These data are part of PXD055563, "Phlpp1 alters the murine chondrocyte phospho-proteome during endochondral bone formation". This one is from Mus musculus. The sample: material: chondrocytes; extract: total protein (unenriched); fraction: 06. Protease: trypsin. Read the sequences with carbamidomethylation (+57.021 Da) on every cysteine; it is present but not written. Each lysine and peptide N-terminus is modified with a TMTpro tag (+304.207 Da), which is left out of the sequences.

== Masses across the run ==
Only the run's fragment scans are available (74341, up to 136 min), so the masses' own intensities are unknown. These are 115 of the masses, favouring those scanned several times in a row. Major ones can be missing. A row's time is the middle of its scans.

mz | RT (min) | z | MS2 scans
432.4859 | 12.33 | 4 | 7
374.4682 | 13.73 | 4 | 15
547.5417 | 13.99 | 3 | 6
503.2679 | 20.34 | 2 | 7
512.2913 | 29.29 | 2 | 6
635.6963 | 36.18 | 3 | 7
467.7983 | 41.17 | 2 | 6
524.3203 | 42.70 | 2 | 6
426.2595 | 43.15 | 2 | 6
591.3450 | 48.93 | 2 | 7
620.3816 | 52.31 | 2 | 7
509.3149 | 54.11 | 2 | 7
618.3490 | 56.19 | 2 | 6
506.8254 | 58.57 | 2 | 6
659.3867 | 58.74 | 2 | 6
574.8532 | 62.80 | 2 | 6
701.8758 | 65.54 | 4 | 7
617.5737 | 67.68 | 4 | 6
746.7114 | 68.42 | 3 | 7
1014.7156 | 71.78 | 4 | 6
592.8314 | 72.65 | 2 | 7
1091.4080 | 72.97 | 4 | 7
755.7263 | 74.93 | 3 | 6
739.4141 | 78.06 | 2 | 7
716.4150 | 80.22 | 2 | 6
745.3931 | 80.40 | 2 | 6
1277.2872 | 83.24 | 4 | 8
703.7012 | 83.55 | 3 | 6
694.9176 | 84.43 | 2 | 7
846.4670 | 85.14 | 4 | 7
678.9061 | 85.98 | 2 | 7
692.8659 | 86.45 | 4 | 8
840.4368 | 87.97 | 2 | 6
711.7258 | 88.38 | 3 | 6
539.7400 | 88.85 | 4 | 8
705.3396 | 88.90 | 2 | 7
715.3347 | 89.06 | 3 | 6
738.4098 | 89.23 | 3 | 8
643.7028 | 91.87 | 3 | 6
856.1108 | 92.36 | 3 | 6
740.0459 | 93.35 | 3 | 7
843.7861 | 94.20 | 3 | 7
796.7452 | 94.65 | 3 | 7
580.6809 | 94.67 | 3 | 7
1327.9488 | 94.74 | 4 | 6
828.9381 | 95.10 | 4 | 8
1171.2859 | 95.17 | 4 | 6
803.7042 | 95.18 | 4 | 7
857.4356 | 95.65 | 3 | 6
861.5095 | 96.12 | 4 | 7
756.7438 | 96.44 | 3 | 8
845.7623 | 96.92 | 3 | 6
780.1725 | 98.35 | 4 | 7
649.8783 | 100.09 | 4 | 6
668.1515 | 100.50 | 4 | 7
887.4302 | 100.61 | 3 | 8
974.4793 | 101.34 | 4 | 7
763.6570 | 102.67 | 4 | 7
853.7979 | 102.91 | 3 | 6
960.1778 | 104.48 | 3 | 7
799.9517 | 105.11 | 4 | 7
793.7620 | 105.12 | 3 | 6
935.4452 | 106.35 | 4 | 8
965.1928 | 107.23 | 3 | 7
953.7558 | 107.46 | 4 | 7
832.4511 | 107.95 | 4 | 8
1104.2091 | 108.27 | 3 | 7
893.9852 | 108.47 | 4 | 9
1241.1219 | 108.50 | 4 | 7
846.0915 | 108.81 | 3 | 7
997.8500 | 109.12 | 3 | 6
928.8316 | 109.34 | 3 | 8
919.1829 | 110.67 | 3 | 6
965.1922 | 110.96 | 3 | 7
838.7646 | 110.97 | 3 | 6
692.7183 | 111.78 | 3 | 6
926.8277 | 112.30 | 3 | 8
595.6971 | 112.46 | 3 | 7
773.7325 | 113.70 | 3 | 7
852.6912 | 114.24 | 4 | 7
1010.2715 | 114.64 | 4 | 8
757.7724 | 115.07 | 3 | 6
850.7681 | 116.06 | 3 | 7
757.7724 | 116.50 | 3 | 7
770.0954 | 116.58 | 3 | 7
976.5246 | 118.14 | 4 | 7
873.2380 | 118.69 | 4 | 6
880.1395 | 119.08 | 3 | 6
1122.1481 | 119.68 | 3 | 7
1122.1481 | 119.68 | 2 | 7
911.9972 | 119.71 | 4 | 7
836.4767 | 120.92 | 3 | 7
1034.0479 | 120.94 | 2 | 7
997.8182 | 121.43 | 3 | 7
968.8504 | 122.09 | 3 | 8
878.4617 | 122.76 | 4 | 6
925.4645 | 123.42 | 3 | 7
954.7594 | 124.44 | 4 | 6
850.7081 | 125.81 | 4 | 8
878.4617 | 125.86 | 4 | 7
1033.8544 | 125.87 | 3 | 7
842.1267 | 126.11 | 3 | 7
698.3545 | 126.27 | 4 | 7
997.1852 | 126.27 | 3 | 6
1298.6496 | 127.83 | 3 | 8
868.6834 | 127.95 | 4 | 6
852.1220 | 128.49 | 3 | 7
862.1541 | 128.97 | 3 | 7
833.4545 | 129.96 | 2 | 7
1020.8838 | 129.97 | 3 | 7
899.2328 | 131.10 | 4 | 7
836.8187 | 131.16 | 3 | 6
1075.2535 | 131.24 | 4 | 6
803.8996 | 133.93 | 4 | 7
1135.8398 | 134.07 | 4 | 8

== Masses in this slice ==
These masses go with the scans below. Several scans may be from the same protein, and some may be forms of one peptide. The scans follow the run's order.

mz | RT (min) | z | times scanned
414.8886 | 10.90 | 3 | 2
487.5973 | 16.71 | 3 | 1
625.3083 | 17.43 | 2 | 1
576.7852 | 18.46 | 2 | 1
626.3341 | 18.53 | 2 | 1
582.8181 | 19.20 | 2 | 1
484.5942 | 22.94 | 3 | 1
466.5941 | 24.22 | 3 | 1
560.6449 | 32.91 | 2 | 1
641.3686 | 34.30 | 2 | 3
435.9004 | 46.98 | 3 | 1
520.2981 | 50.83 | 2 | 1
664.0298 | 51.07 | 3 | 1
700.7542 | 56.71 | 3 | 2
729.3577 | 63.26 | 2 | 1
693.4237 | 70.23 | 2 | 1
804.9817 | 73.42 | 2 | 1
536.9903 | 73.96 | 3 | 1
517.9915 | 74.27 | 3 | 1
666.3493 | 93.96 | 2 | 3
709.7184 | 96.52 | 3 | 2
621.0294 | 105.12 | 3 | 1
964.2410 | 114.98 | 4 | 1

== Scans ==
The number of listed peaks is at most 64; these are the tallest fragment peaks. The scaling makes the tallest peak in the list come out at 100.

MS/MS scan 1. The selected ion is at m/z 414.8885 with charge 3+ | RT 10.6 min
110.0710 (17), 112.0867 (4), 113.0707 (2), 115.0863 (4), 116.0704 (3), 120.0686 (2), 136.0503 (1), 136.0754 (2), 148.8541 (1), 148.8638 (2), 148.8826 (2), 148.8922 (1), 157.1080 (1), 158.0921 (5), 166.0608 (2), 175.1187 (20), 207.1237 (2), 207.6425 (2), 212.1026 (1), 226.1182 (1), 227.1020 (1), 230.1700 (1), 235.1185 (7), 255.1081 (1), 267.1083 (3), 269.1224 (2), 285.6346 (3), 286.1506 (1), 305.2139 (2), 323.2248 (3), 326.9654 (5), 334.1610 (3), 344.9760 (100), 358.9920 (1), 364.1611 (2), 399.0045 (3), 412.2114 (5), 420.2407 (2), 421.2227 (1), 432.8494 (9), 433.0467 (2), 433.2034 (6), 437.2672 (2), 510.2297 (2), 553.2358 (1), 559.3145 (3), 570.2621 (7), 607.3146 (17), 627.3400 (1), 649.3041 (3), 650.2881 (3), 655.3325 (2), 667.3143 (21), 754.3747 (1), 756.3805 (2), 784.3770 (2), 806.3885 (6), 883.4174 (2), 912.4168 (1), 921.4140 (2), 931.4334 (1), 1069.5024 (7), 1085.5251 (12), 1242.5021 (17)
Putative peptide: DRPHEER, 0.99
From: Core-binding factor subunit beta (Cbfb, Q08024) (or a close relative)
Fragment ions: H immonium at 110.0710, R-NH3 immonium at 112.0867, y1-H2O at 157.1080, y1-NH3 at 158.0921, y1 at 175.1187, y4++ at 285.6346, y2-H2O at 286.1506, tag ion at 305.2139, y5++ at 334.1610, int. PHE at 364.1611, y6++ at 412.2114, b1 at 420.2407, y3 at 433.2034, y4-NH3 at 553.2358, b2-NH3 at 559.3145, y4 at 570.2621, y5-H2O at 649.3041, y5-NH3 at 650.2881, y5 at 667.3143, y6-NH3 at 806.3885

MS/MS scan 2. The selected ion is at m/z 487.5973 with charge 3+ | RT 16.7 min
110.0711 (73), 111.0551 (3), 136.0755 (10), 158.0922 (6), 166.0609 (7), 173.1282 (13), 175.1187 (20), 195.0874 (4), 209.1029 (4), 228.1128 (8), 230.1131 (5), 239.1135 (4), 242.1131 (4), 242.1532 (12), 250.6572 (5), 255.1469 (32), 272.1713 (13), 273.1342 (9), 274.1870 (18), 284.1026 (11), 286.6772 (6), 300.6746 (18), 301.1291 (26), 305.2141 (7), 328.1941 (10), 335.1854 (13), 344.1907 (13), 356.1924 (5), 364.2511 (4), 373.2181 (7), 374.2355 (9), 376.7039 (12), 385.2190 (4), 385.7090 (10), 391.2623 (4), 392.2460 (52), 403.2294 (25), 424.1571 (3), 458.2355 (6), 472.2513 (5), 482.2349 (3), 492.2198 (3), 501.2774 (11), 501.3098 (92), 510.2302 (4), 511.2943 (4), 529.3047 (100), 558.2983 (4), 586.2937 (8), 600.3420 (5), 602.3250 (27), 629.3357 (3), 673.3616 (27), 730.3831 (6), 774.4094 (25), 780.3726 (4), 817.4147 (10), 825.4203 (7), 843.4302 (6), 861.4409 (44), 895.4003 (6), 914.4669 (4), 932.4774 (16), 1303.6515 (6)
Putative peptide: SHASTATQTPR, 0.99
From: Centrosomal protein of 170 kDa protein B (Cep170b, Q80U49)
Fragment ions: H immonium at 110.0711, y1-NH3 at 158.0922, y1 at 175.1187, int. HA at 209.1029, int. TQ at 230.1131, y2-NH3 at 255.1469, y2 at 272.1713, b3++ at 300.6746, tag ion at 305.2141, b4-H2O++ at 335.1854, b4++ at 344.1907, y3-NH3 at 356.1924, a1 at 364.2511, y3 at 373.2181, b5-H2O++ at 385.7090, b1 at 392.2460, y4 at 501.2774, a2 at 501.3098, b2-H2O at 511.2943, b2 at 529.3047, b3 at 600.3420, y5 at 602.3250, y6 at 673.3616, y7 at 774.4094, y8-H2O at 843.4302, y8 at 861.4409, y9-H2O at 914.4669, y9 at 932.4774

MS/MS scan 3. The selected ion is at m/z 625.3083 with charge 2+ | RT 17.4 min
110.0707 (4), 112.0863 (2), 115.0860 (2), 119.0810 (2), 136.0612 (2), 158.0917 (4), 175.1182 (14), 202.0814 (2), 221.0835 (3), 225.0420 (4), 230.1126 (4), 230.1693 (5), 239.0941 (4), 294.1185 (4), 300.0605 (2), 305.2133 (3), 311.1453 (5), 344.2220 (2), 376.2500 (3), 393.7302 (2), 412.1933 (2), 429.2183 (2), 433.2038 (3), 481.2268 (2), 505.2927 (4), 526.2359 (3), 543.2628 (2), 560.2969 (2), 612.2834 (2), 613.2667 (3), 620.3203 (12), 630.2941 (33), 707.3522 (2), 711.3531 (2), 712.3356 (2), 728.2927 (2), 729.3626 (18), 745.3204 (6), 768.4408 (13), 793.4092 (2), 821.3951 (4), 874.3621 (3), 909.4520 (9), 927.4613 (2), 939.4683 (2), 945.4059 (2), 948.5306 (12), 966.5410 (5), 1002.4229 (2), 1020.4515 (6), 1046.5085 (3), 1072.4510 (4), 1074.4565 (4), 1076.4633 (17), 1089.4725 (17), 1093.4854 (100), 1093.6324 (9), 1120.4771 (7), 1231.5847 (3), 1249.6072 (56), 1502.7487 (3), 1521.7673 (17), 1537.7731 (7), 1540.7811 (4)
Putative peptide: AEDSNTH[Oxidation]R, 0.75
From: Aspartate--tRNA ligase, cytoplasmic (Dars1, Q922B2), if the peptide is right
Fragment ions: H immonium at 110.0707, R-NH3 immonium at 112.0863, y1-NH3 at 158.0917, y1 at 175.1182, tag ion at 305.2133, y2-NH3 at 311.1453, b1 at 376.2500, y3-NH3 at 412.1933, y3 at 429.2183, b2 at 505.2927, y4-NH3 at 526.2359, y4 at 543.2628, y5-H2O at 612.2834, y5-NH3 at 613.2667, b3 at 620.3203, y5 at 630.2941, b4 at 707.3522, y6-NH3 at 728.2927, y6 at 745.3204, b5 at 821.3951, y7 at 874.3621, precursor at 1249.6072

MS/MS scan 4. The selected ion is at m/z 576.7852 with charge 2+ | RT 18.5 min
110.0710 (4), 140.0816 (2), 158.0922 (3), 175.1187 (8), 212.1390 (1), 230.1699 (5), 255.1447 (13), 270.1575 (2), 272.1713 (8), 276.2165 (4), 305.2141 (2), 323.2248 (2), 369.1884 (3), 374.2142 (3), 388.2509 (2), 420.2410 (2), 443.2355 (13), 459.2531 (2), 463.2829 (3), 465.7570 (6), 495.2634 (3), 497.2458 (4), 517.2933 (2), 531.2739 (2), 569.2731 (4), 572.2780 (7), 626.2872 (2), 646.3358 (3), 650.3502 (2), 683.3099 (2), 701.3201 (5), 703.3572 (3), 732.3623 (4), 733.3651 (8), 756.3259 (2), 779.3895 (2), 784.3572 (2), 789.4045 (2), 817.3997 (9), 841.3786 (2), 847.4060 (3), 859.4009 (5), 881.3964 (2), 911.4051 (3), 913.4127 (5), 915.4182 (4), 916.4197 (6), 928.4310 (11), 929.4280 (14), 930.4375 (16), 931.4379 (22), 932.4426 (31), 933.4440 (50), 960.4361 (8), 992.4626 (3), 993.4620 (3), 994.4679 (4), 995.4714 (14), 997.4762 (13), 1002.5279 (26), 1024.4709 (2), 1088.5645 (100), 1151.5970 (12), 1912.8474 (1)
Putative peptide: M[Oxidation]EEGNPR, 0.90
From: Serine incorporator 3 (Serinc3, Q9QZI9)
Fragment ions: y1-NH3 at 158.0922, y1 at 175.1187, y2-NH3 at 255.1447, y2 at 272.1713, tag ion at 305.2141, y3-NH3 at 369.1884, y4 at 443.2355, b2-CH4SO at 517.2933, y5 at 572.2780, b3-CH4SO at 646.3358, y6-H2O at 683.3099, y6 at 701.3201, b4-CH4SO at 703.3572, b5-CH4SO at 817.3997, b5 at 881.3964, b6-H2O at 960.4361

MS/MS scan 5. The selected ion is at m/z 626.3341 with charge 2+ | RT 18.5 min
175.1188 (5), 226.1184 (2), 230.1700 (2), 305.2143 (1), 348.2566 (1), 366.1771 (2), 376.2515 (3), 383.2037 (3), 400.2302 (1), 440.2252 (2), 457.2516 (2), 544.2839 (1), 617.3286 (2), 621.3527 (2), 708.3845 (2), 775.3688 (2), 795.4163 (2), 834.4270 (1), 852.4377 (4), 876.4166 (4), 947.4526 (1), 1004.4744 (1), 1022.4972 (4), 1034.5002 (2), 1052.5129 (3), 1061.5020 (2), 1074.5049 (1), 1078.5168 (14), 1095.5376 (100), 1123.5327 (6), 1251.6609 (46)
Putative peptide: ATGSSSGPQR, 0.99
From: Centrosomal protein of 170 kDa protein B (Cep170b, Q80U49)
Fragment ions: y1 at 175.1188, tag ion at 305.2143, a1 at 348.2566, b1 at 376.2515, y3-NH3 at 383.2037, y3 at 400.2302, y4-NH3 at 440.2252, y4 at 457.2516, y5 at 544.2839, precursor-H2O++ at 617.3286, b4 at 621.3527, b5 at 708.3845, y8 at 775.3688, b6 at 795.4163, b7-H2O at 834.4270, b7 at 852.4377, y9 at 876.4166, precursor at 1251.6609

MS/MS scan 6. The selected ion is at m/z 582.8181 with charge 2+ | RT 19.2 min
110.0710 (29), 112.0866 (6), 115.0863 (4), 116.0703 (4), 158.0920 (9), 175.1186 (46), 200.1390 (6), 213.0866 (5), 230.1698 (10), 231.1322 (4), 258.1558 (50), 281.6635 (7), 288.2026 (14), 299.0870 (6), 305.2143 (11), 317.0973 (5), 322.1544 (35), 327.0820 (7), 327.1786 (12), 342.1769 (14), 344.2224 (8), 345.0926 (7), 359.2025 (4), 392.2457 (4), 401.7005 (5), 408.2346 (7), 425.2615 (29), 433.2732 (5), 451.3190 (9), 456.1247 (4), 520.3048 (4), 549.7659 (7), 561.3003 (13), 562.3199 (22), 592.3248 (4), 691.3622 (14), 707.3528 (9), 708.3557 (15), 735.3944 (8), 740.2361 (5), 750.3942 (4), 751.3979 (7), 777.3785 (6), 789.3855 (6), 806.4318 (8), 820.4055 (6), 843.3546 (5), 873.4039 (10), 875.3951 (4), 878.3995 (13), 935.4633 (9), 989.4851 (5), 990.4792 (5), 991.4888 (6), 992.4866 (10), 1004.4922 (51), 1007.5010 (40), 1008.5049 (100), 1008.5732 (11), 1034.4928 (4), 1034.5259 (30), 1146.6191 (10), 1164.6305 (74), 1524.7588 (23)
Putative peptide: AGSSQAPSR, 0.90
From: Cytoskeleton-associated protein 2 (Ckap2, Q3V1H1)
Fragment ions: R-NH3 immonium at 112.0866, y1-NH3 at 158.0920, y1 at 175.1186, tag ion at 305.2143, y3-NH3 at 342.1769, y3 at 359.2025, b2 at 433.2732, b3 at 520.3048, b5 at 735.3944, y8 at 789.3855, b6 at 806.4318, precursor at 1164.6305

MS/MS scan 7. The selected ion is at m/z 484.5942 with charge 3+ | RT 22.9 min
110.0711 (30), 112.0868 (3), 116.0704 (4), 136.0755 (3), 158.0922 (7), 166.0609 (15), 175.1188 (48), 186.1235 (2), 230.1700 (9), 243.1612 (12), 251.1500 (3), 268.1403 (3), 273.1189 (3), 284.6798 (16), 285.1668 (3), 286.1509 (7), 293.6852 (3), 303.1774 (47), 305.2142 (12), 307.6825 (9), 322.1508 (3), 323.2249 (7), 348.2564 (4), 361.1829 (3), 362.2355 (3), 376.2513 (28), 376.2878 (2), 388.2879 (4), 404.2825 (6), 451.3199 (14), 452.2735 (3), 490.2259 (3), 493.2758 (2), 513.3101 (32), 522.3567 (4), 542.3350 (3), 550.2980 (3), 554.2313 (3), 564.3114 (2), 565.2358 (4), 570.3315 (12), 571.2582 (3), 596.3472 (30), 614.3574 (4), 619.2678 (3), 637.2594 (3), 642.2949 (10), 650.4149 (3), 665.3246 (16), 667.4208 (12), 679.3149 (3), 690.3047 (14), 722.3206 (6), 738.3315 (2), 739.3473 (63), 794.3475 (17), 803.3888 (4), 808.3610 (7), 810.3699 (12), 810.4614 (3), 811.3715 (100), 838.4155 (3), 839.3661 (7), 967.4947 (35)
Putative peptide: AHTVPAH[Oxidation]QDR, 0.70
From: Holocytochrome c-type synthase (Hccs, P53702), if the peptide is right
Fragment ions: H immonium at 110.0711, R-NH3 immonium at 112.0868, y1-NH3 at 158.0922, y1 at 175.1188, y2-NH3 at 273.1189, tag ion at 305.2142, b3++ at 307.6825, int. PAH[Oxidation] at 322.1508, a1 at 348.2564, b1 at 376.2513, b2 at 513.3101, y4-NH3 at 554.2313, int. PAH[Oxidation]QD at 565.2358, y4 at 571.2582, b3-H2O at 596.3472, b3 at 614.3574, y5 at 642.2949, y6-NH3 at 722.3206, y6 at 739.3473, y7 at 838.4155

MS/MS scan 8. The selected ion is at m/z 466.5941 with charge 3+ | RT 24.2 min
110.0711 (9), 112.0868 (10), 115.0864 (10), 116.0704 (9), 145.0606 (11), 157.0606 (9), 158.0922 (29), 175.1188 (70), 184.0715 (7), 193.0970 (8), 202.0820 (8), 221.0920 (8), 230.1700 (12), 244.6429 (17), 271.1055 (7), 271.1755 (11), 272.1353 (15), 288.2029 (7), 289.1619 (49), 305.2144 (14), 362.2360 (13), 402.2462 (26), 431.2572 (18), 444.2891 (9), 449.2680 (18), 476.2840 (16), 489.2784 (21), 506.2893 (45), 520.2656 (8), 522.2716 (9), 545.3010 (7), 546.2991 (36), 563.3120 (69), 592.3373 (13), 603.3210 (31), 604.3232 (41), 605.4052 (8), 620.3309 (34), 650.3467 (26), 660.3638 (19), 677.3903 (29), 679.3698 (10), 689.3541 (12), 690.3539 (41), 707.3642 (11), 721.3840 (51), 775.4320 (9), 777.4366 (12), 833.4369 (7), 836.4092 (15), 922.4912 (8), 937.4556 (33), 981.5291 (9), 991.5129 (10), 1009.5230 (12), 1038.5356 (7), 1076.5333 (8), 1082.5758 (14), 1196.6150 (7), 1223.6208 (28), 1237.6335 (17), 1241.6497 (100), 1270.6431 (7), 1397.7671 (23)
Putative peptide: RTDASSSTLR, 0.99
From: TP53-binding protein 1 (Tp53bp1, P70399)
Fragment ions: R-NH3 immonium at 112.0868, y1-NH3 at 158.0922, y1 at 175.1188, y2-NH3 at 271.1755, y2 at 288.2029, tag ion at 305.2144, y4 at 476.2840, y5-H2O at 545.3010, y5 at 563.3120, b9-H2O++ at 603.3210, y6 at 650.3467, b3-NH3 at 660.3638, b3 at 677.3903, y7 at 721.3840, y8 at 836.4092, b6 at 922.4912, y9 at 937.4556, a7 at 981.5291, b7-H2O at 991.5129, b7 at 1009.5230, precursor at 1397.7671

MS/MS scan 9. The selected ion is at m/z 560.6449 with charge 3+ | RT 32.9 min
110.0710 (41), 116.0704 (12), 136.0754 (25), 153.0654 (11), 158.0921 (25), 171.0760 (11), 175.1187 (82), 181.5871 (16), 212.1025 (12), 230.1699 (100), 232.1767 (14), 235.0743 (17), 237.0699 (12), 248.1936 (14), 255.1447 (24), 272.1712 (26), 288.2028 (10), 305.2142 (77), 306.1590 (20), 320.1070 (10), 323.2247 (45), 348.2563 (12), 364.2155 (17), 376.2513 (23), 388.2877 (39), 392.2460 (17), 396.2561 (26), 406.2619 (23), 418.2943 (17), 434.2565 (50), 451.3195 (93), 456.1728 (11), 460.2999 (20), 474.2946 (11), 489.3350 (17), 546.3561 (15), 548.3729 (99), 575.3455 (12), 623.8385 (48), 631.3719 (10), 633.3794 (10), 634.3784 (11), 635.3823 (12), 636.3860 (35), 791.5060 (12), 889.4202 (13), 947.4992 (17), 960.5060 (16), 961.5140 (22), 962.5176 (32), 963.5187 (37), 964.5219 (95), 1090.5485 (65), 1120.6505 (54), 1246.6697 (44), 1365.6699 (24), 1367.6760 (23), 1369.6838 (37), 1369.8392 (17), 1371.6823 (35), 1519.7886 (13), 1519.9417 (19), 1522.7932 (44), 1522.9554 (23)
Putative peptide: EPNEDSKPR, 0.60
From: Splicing regulator ARVCF (Arvcf, P98203), if the peptide is right
Fragment ions: y1-NH3 at 158.0921, y1 at 175.1187, y2-NH3 at 255.1447, y2 at 272.1712, tag ion at 305.2142, y4++ at 396.2561, a1 at 406.2619, b1 at 434.2565, y8++ at 623.8385, y4 at 791.5060, b5 at 889.4202, y8 at 1246.6697

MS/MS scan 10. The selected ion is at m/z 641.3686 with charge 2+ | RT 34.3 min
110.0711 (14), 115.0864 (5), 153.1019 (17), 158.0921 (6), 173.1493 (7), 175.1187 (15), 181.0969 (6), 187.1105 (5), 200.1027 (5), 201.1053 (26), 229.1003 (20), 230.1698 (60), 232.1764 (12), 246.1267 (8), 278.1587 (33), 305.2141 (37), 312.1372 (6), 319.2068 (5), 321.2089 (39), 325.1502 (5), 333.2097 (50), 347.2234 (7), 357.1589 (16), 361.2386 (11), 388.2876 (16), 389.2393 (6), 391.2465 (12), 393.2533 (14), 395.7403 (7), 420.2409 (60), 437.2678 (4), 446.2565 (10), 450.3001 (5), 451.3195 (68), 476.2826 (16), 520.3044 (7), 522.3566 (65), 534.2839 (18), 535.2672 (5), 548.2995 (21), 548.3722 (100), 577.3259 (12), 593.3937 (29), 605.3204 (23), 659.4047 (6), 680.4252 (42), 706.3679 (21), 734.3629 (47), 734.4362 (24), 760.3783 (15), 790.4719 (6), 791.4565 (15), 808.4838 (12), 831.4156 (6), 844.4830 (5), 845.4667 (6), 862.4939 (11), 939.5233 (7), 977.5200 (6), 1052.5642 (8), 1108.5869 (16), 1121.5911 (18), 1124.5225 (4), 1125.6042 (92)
Putative peptide: GGDAEPK, 0.95
From: Nhs protein (Nhs, B7ZWM3)
Fragment ions: tag ion at 305.2141, y1 at 451.3195, b3 at 534.2839, y2 at 548.3722, a4 at 577.3259, b4 at 605.3204, y3-H2O at 659.4047, a5 at 706.3679, b5 at 734.3629, b6 at 831.4156, y5-H2O at 845.4667

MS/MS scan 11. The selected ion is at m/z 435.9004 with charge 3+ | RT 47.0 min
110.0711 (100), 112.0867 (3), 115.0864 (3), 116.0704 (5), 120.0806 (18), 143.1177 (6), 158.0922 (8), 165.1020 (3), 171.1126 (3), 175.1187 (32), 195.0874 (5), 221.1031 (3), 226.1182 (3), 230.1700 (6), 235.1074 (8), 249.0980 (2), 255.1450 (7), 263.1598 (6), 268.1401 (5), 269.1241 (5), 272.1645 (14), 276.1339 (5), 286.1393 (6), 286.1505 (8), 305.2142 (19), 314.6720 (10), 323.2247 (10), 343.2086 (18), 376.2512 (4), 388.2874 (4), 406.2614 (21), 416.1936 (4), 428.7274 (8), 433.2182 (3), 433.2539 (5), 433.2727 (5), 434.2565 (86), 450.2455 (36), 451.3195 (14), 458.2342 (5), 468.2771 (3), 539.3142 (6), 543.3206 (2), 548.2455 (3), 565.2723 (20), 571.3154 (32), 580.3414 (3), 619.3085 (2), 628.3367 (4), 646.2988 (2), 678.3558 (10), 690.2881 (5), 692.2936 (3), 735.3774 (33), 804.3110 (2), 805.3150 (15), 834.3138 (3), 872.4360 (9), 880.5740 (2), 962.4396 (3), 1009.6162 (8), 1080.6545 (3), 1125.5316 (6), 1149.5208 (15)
Putative peptide: EHGLDFQR, 0.99
From: Phosphomevalonate kinase (Pmvk, Q9D1G2)
Fragment ions: H immonium at 110.0711, R-NH3 immonium at 112.0867, F immonium at 120.0806, int. GL-CO at 143.1177, y1-NH3 at 158.0922, int. GL at 171.1126, y1 at 175.1187, int. HG at 195.0874, int. FQ at 276.1339, int. GLD at 286.1393, y2-NH3 at 286.1505, tag ion at 305.2142, b3++ at 314.6720, a1 at 406.2614, b5++ at 428.7274, y3-NH3 at 433.2182, b1 at 434.2565, y3 at 450.2455, a2 at 543.3206, y4-NH3 at 548.2455, y4 at 565.2723, b2 at 571.3154, b3 at 628.3367, y5 at 678.3558, y6 at 735.3774, y7 at 872.4360

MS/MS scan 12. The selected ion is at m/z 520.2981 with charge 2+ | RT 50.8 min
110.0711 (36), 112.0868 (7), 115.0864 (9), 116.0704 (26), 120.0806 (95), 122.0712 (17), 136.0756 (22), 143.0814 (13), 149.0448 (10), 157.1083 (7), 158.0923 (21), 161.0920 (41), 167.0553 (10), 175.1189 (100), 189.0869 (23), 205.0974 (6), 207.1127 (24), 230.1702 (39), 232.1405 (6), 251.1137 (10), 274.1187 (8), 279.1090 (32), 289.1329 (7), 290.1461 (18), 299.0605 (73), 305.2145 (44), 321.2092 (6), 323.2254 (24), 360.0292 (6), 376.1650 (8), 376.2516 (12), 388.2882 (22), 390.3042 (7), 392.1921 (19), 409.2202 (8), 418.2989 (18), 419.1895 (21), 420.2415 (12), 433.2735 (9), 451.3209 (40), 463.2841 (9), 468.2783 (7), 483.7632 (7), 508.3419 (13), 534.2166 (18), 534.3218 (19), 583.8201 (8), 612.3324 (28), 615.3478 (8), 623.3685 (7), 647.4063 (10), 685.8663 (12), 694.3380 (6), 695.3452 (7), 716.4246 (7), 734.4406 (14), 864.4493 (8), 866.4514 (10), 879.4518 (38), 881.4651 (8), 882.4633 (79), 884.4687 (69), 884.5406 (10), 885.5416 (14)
Putative peptide: AASLSMR, 0.65
From: BCL2/adenovirus E1B 19 kDa protein-interacting protein 3-like (Bnip3l, Q9Z2F7), if the peptide is right
Fragment ions: R-NH3 immonium at 112.0868, y1-H2O at 157.1083, y1-NH3 at 158.0923, y1 at 175.1189, y2-NH3 at 289.1329, tag ion at 305.2145, y3-NH3 at 376.1650, b1 at 376.2516, b3 at 534.3218, b4 at 647.4063, b5-H2O at 716.4246, b5 at 734.4406

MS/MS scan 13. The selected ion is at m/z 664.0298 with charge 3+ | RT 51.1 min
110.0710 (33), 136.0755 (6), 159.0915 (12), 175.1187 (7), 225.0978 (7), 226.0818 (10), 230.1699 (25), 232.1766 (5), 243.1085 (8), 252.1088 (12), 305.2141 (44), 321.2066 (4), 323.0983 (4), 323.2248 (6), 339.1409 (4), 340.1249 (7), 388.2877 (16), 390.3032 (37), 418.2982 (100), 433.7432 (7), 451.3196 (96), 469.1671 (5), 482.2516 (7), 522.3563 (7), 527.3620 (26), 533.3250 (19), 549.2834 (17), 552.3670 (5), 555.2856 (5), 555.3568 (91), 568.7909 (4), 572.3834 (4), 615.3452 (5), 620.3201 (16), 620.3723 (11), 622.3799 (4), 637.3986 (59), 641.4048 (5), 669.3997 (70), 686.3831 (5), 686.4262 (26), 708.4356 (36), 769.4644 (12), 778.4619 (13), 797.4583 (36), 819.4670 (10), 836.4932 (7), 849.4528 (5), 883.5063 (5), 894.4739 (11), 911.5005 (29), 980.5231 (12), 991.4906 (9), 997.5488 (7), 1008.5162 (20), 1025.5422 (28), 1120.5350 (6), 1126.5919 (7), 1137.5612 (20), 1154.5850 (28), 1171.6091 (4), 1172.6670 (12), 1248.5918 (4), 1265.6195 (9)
Putative peptide: IHNQNNEQAWK, 0.99
From: Holocytochrome c-type synthase (Hccs, P53702)
Fragment ions: H immonium at 110.0710, W immonium at 159.0915, int. NQ at 243.1085, int. HN at 252.1088, tag ion at 305.2141, a1 at 390.3032, b1 at 418.2982, y1 at 451.3196, a2 at 527.3620, b2 at 555.3568, b7-H2O++ at 568.7909, y2-NH3 at 620.3723, y2 at 637.3986, a3 at 641.4048, b3 at 669.3997, y3 at 708.4356, a4 at 769.4644, b4 at 797.4583, y4-NH3 at 819.4670, y4 at 836.4932, a5 at 883.5063, b5-NH3 at 894.4739, b5 at 911.5005, a6 at 997.5488, b6-NH3 at 1008.5162, b6 at 1025.5422, a7 at 1126.5919, b7-NH3 at 1137.5612, b7 at 1154.5850, b8-NH3 at 1265.6195

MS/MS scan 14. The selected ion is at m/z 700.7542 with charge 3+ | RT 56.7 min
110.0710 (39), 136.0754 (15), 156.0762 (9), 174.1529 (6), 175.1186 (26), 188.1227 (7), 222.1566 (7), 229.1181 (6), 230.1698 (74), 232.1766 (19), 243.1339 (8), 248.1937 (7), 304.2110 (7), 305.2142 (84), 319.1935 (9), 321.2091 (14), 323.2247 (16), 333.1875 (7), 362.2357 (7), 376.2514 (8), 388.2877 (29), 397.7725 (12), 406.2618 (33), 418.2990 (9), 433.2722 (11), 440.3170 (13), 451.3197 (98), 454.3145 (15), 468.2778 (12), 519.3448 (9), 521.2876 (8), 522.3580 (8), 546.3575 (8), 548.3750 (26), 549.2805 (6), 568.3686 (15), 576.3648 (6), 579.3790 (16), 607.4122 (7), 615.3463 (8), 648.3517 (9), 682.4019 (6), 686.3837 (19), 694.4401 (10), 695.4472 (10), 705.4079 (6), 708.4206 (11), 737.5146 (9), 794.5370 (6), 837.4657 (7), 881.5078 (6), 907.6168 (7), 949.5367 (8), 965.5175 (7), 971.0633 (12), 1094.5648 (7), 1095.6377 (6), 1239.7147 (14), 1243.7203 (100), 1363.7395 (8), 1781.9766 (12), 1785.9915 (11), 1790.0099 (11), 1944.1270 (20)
Putative peptide: KGIVEQEEQK, 0.99
From: Splicing factor C9orf78 homolog (Q3TQI7)
Fragment ions: tag ion at 305.2142, b2++ at 397.7725, y1 at 451.3197, b3++ at 454.3145, b5++ at 568.3686, y2 at 579.3790, y3 at 708.4206, b1 at 737.5146, b2 at 794.5370, y4 at 837.4657, b3 at 907.6168, y5 at 965.5175, y6 at 1094.5648, y9 at 1363.7395

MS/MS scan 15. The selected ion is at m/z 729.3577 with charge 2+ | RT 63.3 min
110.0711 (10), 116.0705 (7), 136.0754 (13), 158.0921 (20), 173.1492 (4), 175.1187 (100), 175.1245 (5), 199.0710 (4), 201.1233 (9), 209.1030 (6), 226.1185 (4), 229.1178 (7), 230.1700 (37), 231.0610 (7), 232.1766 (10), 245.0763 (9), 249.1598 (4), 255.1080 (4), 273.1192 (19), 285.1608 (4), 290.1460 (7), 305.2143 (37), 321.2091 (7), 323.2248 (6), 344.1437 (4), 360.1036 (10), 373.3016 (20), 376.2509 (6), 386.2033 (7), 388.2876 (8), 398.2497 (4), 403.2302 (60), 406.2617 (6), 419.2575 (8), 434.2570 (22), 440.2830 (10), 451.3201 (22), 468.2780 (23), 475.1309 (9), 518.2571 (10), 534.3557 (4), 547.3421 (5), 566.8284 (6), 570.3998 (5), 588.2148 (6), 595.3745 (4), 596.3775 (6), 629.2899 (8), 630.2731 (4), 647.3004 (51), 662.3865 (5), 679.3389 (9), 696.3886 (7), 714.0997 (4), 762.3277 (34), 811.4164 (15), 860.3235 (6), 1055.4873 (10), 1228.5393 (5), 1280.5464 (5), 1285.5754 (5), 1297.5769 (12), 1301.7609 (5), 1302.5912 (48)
Putative peptide: YIDDEDLDR, 0.99
From: BUD13 homolog (Bud13, Q8R149)
Fragment ions: Y immonium at 136.0754, y1-NH3 at 158.0921, y1 at 175.1187, int. ID-CO at 201.1233, int. ID at 229.1178, int. DD at 231.0610, int. DE at 245.0763, y2-NH3 at 273.1192, y2 at 290.1460, tag ion at 305.2143, int. IDD at 344.1437, int. DDE at 360.1036, y3-NH3 at 386.2033, y3 at 403.2302, a1 at 440.2830, b1 at 468.2780, int. DDED at 475.1309, y4 at 518.2571, y5-H2O at 629.2899, y5-NH3 at 630.2731, y5 at 647.3004, b3 at 696.3886, y6 at 762.3277, b4 at 811.4164, y7-NH3 at 860.3235, b6 at 1055.4873

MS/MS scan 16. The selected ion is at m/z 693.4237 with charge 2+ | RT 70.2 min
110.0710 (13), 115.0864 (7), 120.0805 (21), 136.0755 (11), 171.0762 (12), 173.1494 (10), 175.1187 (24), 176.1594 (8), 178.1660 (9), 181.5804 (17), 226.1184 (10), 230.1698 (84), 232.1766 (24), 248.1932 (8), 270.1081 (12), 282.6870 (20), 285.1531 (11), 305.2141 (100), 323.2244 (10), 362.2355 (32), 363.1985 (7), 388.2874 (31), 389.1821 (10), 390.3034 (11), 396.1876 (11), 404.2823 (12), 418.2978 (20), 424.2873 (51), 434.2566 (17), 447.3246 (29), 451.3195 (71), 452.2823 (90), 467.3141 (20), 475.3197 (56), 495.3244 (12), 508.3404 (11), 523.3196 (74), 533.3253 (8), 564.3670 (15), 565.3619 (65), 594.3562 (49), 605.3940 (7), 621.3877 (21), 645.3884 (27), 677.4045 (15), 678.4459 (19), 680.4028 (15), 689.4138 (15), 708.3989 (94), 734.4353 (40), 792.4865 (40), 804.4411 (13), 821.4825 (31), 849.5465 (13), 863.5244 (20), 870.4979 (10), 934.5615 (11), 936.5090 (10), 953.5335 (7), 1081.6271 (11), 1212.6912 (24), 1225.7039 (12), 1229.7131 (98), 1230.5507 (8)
Putative peptide: FAANINK, 0.99
From: Aspartate--tRNA ligase, cytoplasmic (Dars1, Q922B2)
Fragment ions: F immonium at 120.0805, tag ion at 305.2141, a1 at 424.2873, y1 at 451.3195, b1 at 452.2823, a2 at 495.3244, b2 at 523.3196, y2 at 565.3619, b3 at 594.3562, y3 at 678.4459, a4 at 680.4028, b4 at 708.3989, y4 at 792.4865, b5 at 821.4825, y5 at 863.5244, y6 at 934.5615

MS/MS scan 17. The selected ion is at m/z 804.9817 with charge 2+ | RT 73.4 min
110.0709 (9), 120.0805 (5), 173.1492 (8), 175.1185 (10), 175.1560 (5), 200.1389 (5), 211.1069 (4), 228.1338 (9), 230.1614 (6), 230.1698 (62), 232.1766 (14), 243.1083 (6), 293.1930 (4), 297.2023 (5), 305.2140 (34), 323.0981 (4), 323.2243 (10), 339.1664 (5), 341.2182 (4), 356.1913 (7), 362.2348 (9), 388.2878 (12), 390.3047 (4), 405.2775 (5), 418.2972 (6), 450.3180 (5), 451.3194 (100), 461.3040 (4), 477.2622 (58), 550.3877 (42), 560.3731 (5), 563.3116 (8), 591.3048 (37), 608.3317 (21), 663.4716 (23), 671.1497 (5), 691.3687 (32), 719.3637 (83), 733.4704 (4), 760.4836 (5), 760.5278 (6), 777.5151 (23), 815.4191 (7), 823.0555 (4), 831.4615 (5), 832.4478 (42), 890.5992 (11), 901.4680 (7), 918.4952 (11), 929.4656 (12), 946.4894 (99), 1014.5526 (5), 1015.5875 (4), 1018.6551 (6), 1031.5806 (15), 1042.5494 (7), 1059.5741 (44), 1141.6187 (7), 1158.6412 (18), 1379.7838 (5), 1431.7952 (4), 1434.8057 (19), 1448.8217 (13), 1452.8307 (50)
Putative peptide: GDNQLNLVK, 0.99
From: Isoleucine--tRNA ligase, cytoplasmic (Iars1, Q8BU30)
Fragment ions: int. LN-CO at 200.1389, int. LN at 228.1338, int. NQ at 243.1083, tag ion at 305.2140, int. LNL at 341.2182, int. NQL at 356.1913, b1 at 362.2348, y1 at 451.3194, b2 at 477.2622, y2 at 550.3877, a3 at 563.3116, b3 at 591.3048, y3 at 663.4716, a4 at 691.3687, b4 at 719.3637, y4-NH3 at 760.4836, y4 at 777.5151, b5-NH3 at 815.4191, b5 at 832.4478, y5 at 890.5992, a6 at 918.4952, b6-NH3 at 929.4656, b6 at 946.4894, y6 at 1018.6551, a7 at 1031.5806, b7-NH3 at 1042.5494, b7 at 1059.5741, b8-NH3 at 1141.6187, b8 at 1158.6412

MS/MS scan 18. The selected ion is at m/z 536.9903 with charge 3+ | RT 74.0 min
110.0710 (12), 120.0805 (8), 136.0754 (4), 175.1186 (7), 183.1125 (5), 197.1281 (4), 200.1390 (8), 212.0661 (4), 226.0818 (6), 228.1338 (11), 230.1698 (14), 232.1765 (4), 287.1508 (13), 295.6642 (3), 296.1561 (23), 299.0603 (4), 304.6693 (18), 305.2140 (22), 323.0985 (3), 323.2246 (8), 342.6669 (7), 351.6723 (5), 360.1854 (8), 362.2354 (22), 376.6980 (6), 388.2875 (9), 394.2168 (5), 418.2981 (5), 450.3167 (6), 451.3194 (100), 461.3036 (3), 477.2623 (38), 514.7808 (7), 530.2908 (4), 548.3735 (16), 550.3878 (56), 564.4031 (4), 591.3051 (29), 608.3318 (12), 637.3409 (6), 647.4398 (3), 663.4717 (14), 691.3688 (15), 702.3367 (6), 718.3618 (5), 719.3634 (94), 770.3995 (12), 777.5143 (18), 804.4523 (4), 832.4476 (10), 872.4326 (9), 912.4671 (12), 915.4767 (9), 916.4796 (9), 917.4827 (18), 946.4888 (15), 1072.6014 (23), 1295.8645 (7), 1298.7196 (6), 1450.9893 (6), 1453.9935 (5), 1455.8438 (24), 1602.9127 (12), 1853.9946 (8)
The same neutral mass as scan 17, at another charge. Shared peaks include scan 17's b3, b4, b5, b6, y1, y2, y3 and y4.
Putative peptide: GDNQLNLVK, 0.99
From: Isoleucine--tRNA ligase, cytoplasmic (Iars1, Q8BU30)
Fragment ions: int. LN-CO at 200.1390, int. LN at 228.1338, tag ion at 305.2140, b1 at 362.2354, y1 at 451.3194, b2 at 477.2623, y2 at 550.3878, b3 at 591.3051, y3 at 663.4717, a4 at 691.3688, b4-NH3 at 702.3367, b4 at 719.3634, y4 at 777.5143, a5 at 804.4523, b5 at 832.4476, b6 at 946.4888

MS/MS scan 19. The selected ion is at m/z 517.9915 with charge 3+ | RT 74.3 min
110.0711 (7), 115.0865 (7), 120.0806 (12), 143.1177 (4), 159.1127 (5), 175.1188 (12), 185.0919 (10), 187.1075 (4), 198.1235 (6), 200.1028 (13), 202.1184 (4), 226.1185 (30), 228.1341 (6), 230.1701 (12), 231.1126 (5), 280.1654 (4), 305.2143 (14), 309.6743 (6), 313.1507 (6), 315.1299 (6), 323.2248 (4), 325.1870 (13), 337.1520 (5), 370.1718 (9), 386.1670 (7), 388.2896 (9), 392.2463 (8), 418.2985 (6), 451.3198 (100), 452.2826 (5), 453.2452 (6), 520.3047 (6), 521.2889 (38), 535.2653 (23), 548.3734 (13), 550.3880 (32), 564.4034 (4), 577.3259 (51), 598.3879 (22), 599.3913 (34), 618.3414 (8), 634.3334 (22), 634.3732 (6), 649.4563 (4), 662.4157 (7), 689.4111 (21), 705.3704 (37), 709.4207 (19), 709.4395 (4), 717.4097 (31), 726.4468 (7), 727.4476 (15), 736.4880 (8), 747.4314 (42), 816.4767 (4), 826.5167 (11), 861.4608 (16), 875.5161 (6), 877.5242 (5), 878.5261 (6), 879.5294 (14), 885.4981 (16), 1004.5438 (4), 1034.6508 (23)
Putative peptide: SEPVVSVVK, 0.99
From: Cytoskeleton-associated protein 2 (Ckap2, Q3V1H1)
Fragment ions: tag ion at 305.2143, b1 at 392.2463, y1 at 451.3198, b2 at 521.2889, y2 at 550.3880, b3 at 618.3414, y3 at 649.4563, a4 at 689.4111, b4 at 717.4097, y4 at 736.4880, b5 at 816.4767, b6-H2O at 885.4981

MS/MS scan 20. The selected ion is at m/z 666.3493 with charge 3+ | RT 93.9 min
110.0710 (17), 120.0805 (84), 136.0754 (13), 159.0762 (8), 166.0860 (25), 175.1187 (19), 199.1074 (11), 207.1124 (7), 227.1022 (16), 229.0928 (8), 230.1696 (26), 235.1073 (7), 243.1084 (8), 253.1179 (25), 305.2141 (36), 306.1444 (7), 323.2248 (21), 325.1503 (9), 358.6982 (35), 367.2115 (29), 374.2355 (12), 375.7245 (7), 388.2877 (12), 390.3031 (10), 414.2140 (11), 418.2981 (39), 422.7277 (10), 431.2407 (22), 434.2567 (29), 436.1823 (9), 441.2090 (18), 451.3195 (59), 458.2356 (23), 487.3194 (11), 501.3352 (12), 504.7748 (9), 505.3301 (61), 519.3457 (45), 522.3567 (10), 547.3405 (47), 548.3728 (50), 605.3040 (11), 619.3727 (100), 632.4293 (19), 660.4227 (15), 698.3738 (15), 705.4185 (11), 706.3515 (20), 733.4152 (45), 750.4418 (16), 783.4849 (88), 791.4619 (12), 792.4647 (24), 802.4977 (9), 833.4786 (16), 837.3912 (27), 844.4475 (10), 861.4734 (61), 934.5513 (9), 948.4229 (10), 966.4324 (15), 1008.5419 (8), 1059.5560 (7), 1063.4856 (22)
Putative peptide: LTITSNPEMTFPGER, 0.99
From: Protein unc-45 homolog A (Unc45a, Q99KD5)
Fragment ions: F immonium at 120.0805, y1 at 175.1187, tag ion at 305.2141, a1 at 390.3031, b1 at 418.2981, y4-NH3 at 441.2090, y4 at 458.2356, b2-H2O at 501.3352, b2 at 519.3457, y5 at 605.3040, b3 at 632.4293, y6 at 706.3515, b5-H2O at 802.4977, y7 at 837.3912, b6 at 934.5513, y8-H2O at 948.4229, y8 at 966.4324, y9 at 1063.4856

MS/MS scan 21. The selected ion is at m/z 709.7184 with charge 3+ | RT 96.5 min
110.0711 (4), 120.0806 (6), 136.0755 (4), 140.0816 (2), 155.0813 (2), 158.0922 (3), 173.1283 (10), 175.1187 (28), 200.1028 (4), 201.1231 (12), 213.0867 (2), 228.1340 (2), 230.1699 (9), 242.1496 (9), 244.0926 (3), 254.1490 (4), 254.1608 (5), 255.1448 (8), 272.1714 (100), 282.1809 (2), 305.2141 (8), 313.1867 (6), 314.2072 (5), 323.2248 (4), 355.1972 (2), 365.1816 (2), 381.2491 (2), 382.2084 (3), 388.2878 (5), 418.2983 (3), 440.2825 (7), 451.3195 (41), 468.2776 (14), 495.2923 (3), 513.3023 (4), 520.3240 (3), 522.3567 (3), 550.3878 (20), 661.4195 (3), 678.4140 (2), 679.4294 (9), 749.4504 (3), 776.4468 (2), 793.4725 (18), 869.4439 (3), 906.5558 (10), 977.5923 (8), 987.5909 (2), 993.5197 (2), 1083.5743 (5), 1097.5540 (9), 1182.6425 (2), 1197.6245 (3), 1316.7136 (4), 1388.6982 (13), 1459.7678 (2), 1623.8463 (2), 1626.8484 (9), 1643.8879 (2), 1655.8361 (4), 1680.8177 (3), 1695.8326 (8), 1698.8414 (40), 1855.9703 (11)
Putative peptide: YPLAVRPFYTMPDPR, 0.90
From: Aspartate--tRNA ligase, cytoplasmic (Dars1, Q922B2)
Fragment ions: F immonium at 120.0806, Y immonium at 136.0755, y1-NH3 at 158.0922, y1 at 175.1187, y2-H2O at 254.1608, y2-NH3 at 255.1448, y2 at 272.1714, int. PLA at 282.1809, tag ion at 305.2141, int. PLAV at 381.2491, a1 at 440.2825, b1 at 468.2776, b3 at 678.4140, b4 at 749.4504, b6-NH3 at 987.5909, b11 at 1643.8879, b13 at 1855.9703

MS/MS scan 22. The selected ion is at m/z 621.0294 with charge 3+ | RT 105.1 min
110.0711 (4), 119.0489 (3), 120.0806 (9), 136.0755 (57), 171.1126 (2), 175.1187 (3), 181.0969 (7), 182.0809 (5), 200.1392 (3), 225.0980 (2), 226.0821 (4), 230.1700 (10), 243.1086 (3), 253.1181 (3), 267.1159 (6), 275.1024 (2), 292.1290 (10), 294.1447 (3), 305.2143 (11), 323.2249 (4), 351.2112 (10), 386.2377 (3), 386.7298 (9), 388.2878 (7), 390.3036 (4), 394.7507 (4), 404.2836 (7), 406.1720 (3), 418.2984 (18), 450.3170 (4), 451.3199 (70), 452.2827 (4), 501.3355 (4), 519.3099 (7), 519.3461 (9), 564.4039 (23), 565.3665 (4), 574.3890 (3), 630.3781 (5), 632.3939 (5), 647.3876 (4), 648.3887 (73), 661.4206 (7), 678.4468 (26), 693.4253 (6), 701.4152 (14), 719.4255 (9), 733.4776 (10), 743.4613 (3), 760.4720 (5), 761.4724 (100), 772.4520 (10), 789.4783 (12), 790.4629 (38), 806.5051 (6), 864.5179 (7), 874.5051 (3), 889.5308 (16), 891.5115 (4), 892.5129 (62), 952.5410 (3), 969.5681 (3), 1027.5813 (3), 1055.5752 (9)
Putative peptide: LTELMYQNLK, 0.99
From: Isoleucine--tRNA ligase, cytoplasmic (Iars1, Q8BU30)
Fragment ions: Y immonium at 136.0755, int. QN at 243.1086, int. YQ at 292.1290, tag ion at 305.2143, a1 at 390.3036, int. YQN at 406.1720, b1 at 418.2984, y1 at 451.3199, b2-H2O at 501.3355, b2 at 519.3461, y2 at 564.4039, b3-H2O at 630.3781, b3 at 648.3887, y3-NH3 at 661.4206, y3 at 678.4468, a4 at 733.4776, b4-H2O at 743.4613, b4 at 761.4724, y4-NH3 at 789.4783, y4 at 806.5051, a5 at 864.5179, b5-H2O at 874.5051, b5 at 892.5129, y5-NH3 at 952.5410, y5 at 969.5681, a6 at 1027.5813, b6 at 1055.5752

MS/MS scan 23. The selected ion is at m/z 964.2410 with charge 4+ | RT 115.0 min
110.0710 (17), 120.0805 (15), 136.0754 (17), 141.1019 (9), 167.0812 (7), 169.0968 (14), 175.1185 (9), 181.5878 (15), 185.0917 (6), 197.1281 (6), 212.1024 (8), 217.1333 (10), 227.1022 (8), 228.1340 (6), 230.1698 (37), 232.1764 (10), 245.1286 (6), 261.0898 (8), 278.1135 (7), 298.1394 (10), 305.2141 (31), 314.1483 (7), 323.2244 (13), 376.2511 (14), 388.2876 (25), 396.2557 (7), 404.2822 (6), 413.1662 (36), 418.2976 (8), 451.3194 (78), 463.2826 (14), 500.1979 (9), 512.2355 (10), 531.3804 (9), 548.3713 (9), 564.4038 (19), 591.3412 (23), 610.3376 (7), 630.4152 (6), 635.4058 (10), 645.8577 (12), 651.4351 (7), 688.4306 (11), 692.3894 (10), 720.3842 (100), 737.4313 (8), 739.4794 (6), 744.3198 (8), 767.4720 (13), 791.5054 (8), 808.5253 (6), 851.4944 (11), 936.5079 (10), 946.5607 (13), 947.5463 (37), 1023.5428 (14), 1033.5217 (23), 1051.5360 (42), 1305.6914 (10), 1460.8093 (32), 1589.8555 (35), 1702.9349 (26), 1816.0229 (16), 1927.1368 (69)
Putative peptide: ASQEPFSPAEDVMETDLLEGLAANQDRPSK, 0.90
From: TP53-binding protein 1 (Tp53bp1, P70399)
Fragment ions: F immonium at 120.0805, int. PA-CO at 141.1019, int. SP-H2O at 167.0812, int. PA at 169.0968, int. SP at 185.0917, int. PF-CO at 217.1333, int. EP at 227.1022, int. PF at 245.1286, int. ME at 261.0898, int. PAE at 298.1394, tag ion at 305.2141, int. ANQ at 314.1483, b1 at 376.2511, y4++ at 396.2557, int. PAED at 413.1662, y1 at 451.3194, b2 at 463.2826, int. PAEDV at 512.2355, b3 at 591.3412, y8++ at 610.3376, y3 at 635.4058, y9++ at 645.8577, a4 at 692.3894, b4 at 720.3842, y4 at 791.5054, a7 at 1023.5428, b7-H2O at 1033.5217, b7 at 1051.5360, y11 at 1460.8093, y12 at 1589.8555, y13 at 1702.9349, y14 at 1816.0229

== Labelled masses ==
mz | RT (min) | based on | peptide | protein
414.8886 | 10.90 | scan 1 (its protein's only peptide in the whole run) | DRPHEER | Cbfb (or a close relative) (rests on one peptide)
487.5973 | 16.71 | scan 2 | SHASTATQTPR | Cep170b
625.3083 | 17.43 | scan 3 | AEDSNTH[Oxidation]R (uncertain) | Dars1, if the peptide is right
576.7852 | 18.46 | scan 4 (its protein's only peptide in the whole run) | M[Oxidation]EEGNPR | Serinc3 (rests on one peptide)
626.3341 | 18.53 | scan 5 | ATGSSSGPQR | Cep170b
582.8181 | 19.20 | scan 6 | AGSSQAPSR | Ckap2
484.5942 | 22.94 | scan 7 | AHTVPAH[Oxidation]QDR (uncertain) | Hccs, if the peptide is right
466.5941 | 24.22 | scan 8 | RTDASSSTLR | Tp53bp1
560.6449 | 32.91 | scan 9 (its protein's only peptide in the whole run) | EPNEDSKPR (uncertain) | Arvcf, if the peptide is right (rests on one peptide)
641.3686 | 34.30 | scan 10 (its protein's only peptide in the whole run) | GGDAEPK | Nhs (rests on one peptide)
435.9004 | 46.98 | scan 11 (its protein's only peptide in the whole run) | EHGLDFQR | Pmvk (rests on one peptide)
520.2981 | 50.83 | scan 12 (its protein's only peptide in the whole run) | AASLSMR (uncertain) | Bnip3l, if the peptide is right (rests on one peptide)
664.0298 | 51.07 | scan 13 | IHNQNNEQAWK | Hccs
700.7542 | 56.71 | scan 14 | KGIVEQEEQK | Splicing factor C9orf78 homolog (Q3TQI7)
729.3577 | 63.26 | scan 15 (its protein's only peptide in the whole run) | YIDDEDLDR | Bud13 (rests on one peptide)
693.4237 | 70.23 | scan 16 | FAANINK | Dars1
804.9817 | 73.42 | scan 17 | GDNQLNLVK | Iars1
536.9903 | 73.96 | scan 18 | GDNQLNLVK | Iars1
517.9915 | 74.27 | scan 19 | SEPVVSVVK | Ckap2
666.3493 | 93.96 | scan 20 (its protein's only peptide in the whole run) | LTITSNPEMTFPGER | Unc45a (rests on one peptide)
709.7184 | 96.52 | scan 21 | YPLAVRPFYTMPDPR | Dars1
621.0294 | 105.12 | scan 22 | LTELMYQNLK | Iars1
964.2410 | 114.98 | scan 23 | ASQEPFSPAEDVMETDLLEGLAANQDRPSK | Tp53bp1

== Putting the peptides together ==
- Scans 2 and 5: 2 peptides of Centrosomal protein of 170 kDa protein B (Cep170b, Q80U49). These scans cover residues 452-461 and 1264-1274 of its 1574 residues.
- Scans 6 and 19: 2 peptides of Cytoskeleton-associated protein 2 (Ckap2, Q3V1H1). These scans cover residues 290-307 of its 664 residues.
- Scans 8 and 23: 2 peptides of TP53-binding protein 1 (Tp53bp1, P70399). These scans cover residues 1109-1138 and 1446-1455 of its 1969 residues.
- Scans 16 and 21: 2 peptides of Aspartate--tRNA ligase, cytoplasmic (Dars1, Q922B2). These scans cover residues 104-110 and 394-408 of its 501 residues. Scan 3 may belong here too.
- Scans 17, 18 and 22: 2 peptides of Isoleucine--tRNA ligase, cytoplasmic (Iars1, Q8BU30). These scans cover residues 776-785 and 1105-1113 of its 1262 residues.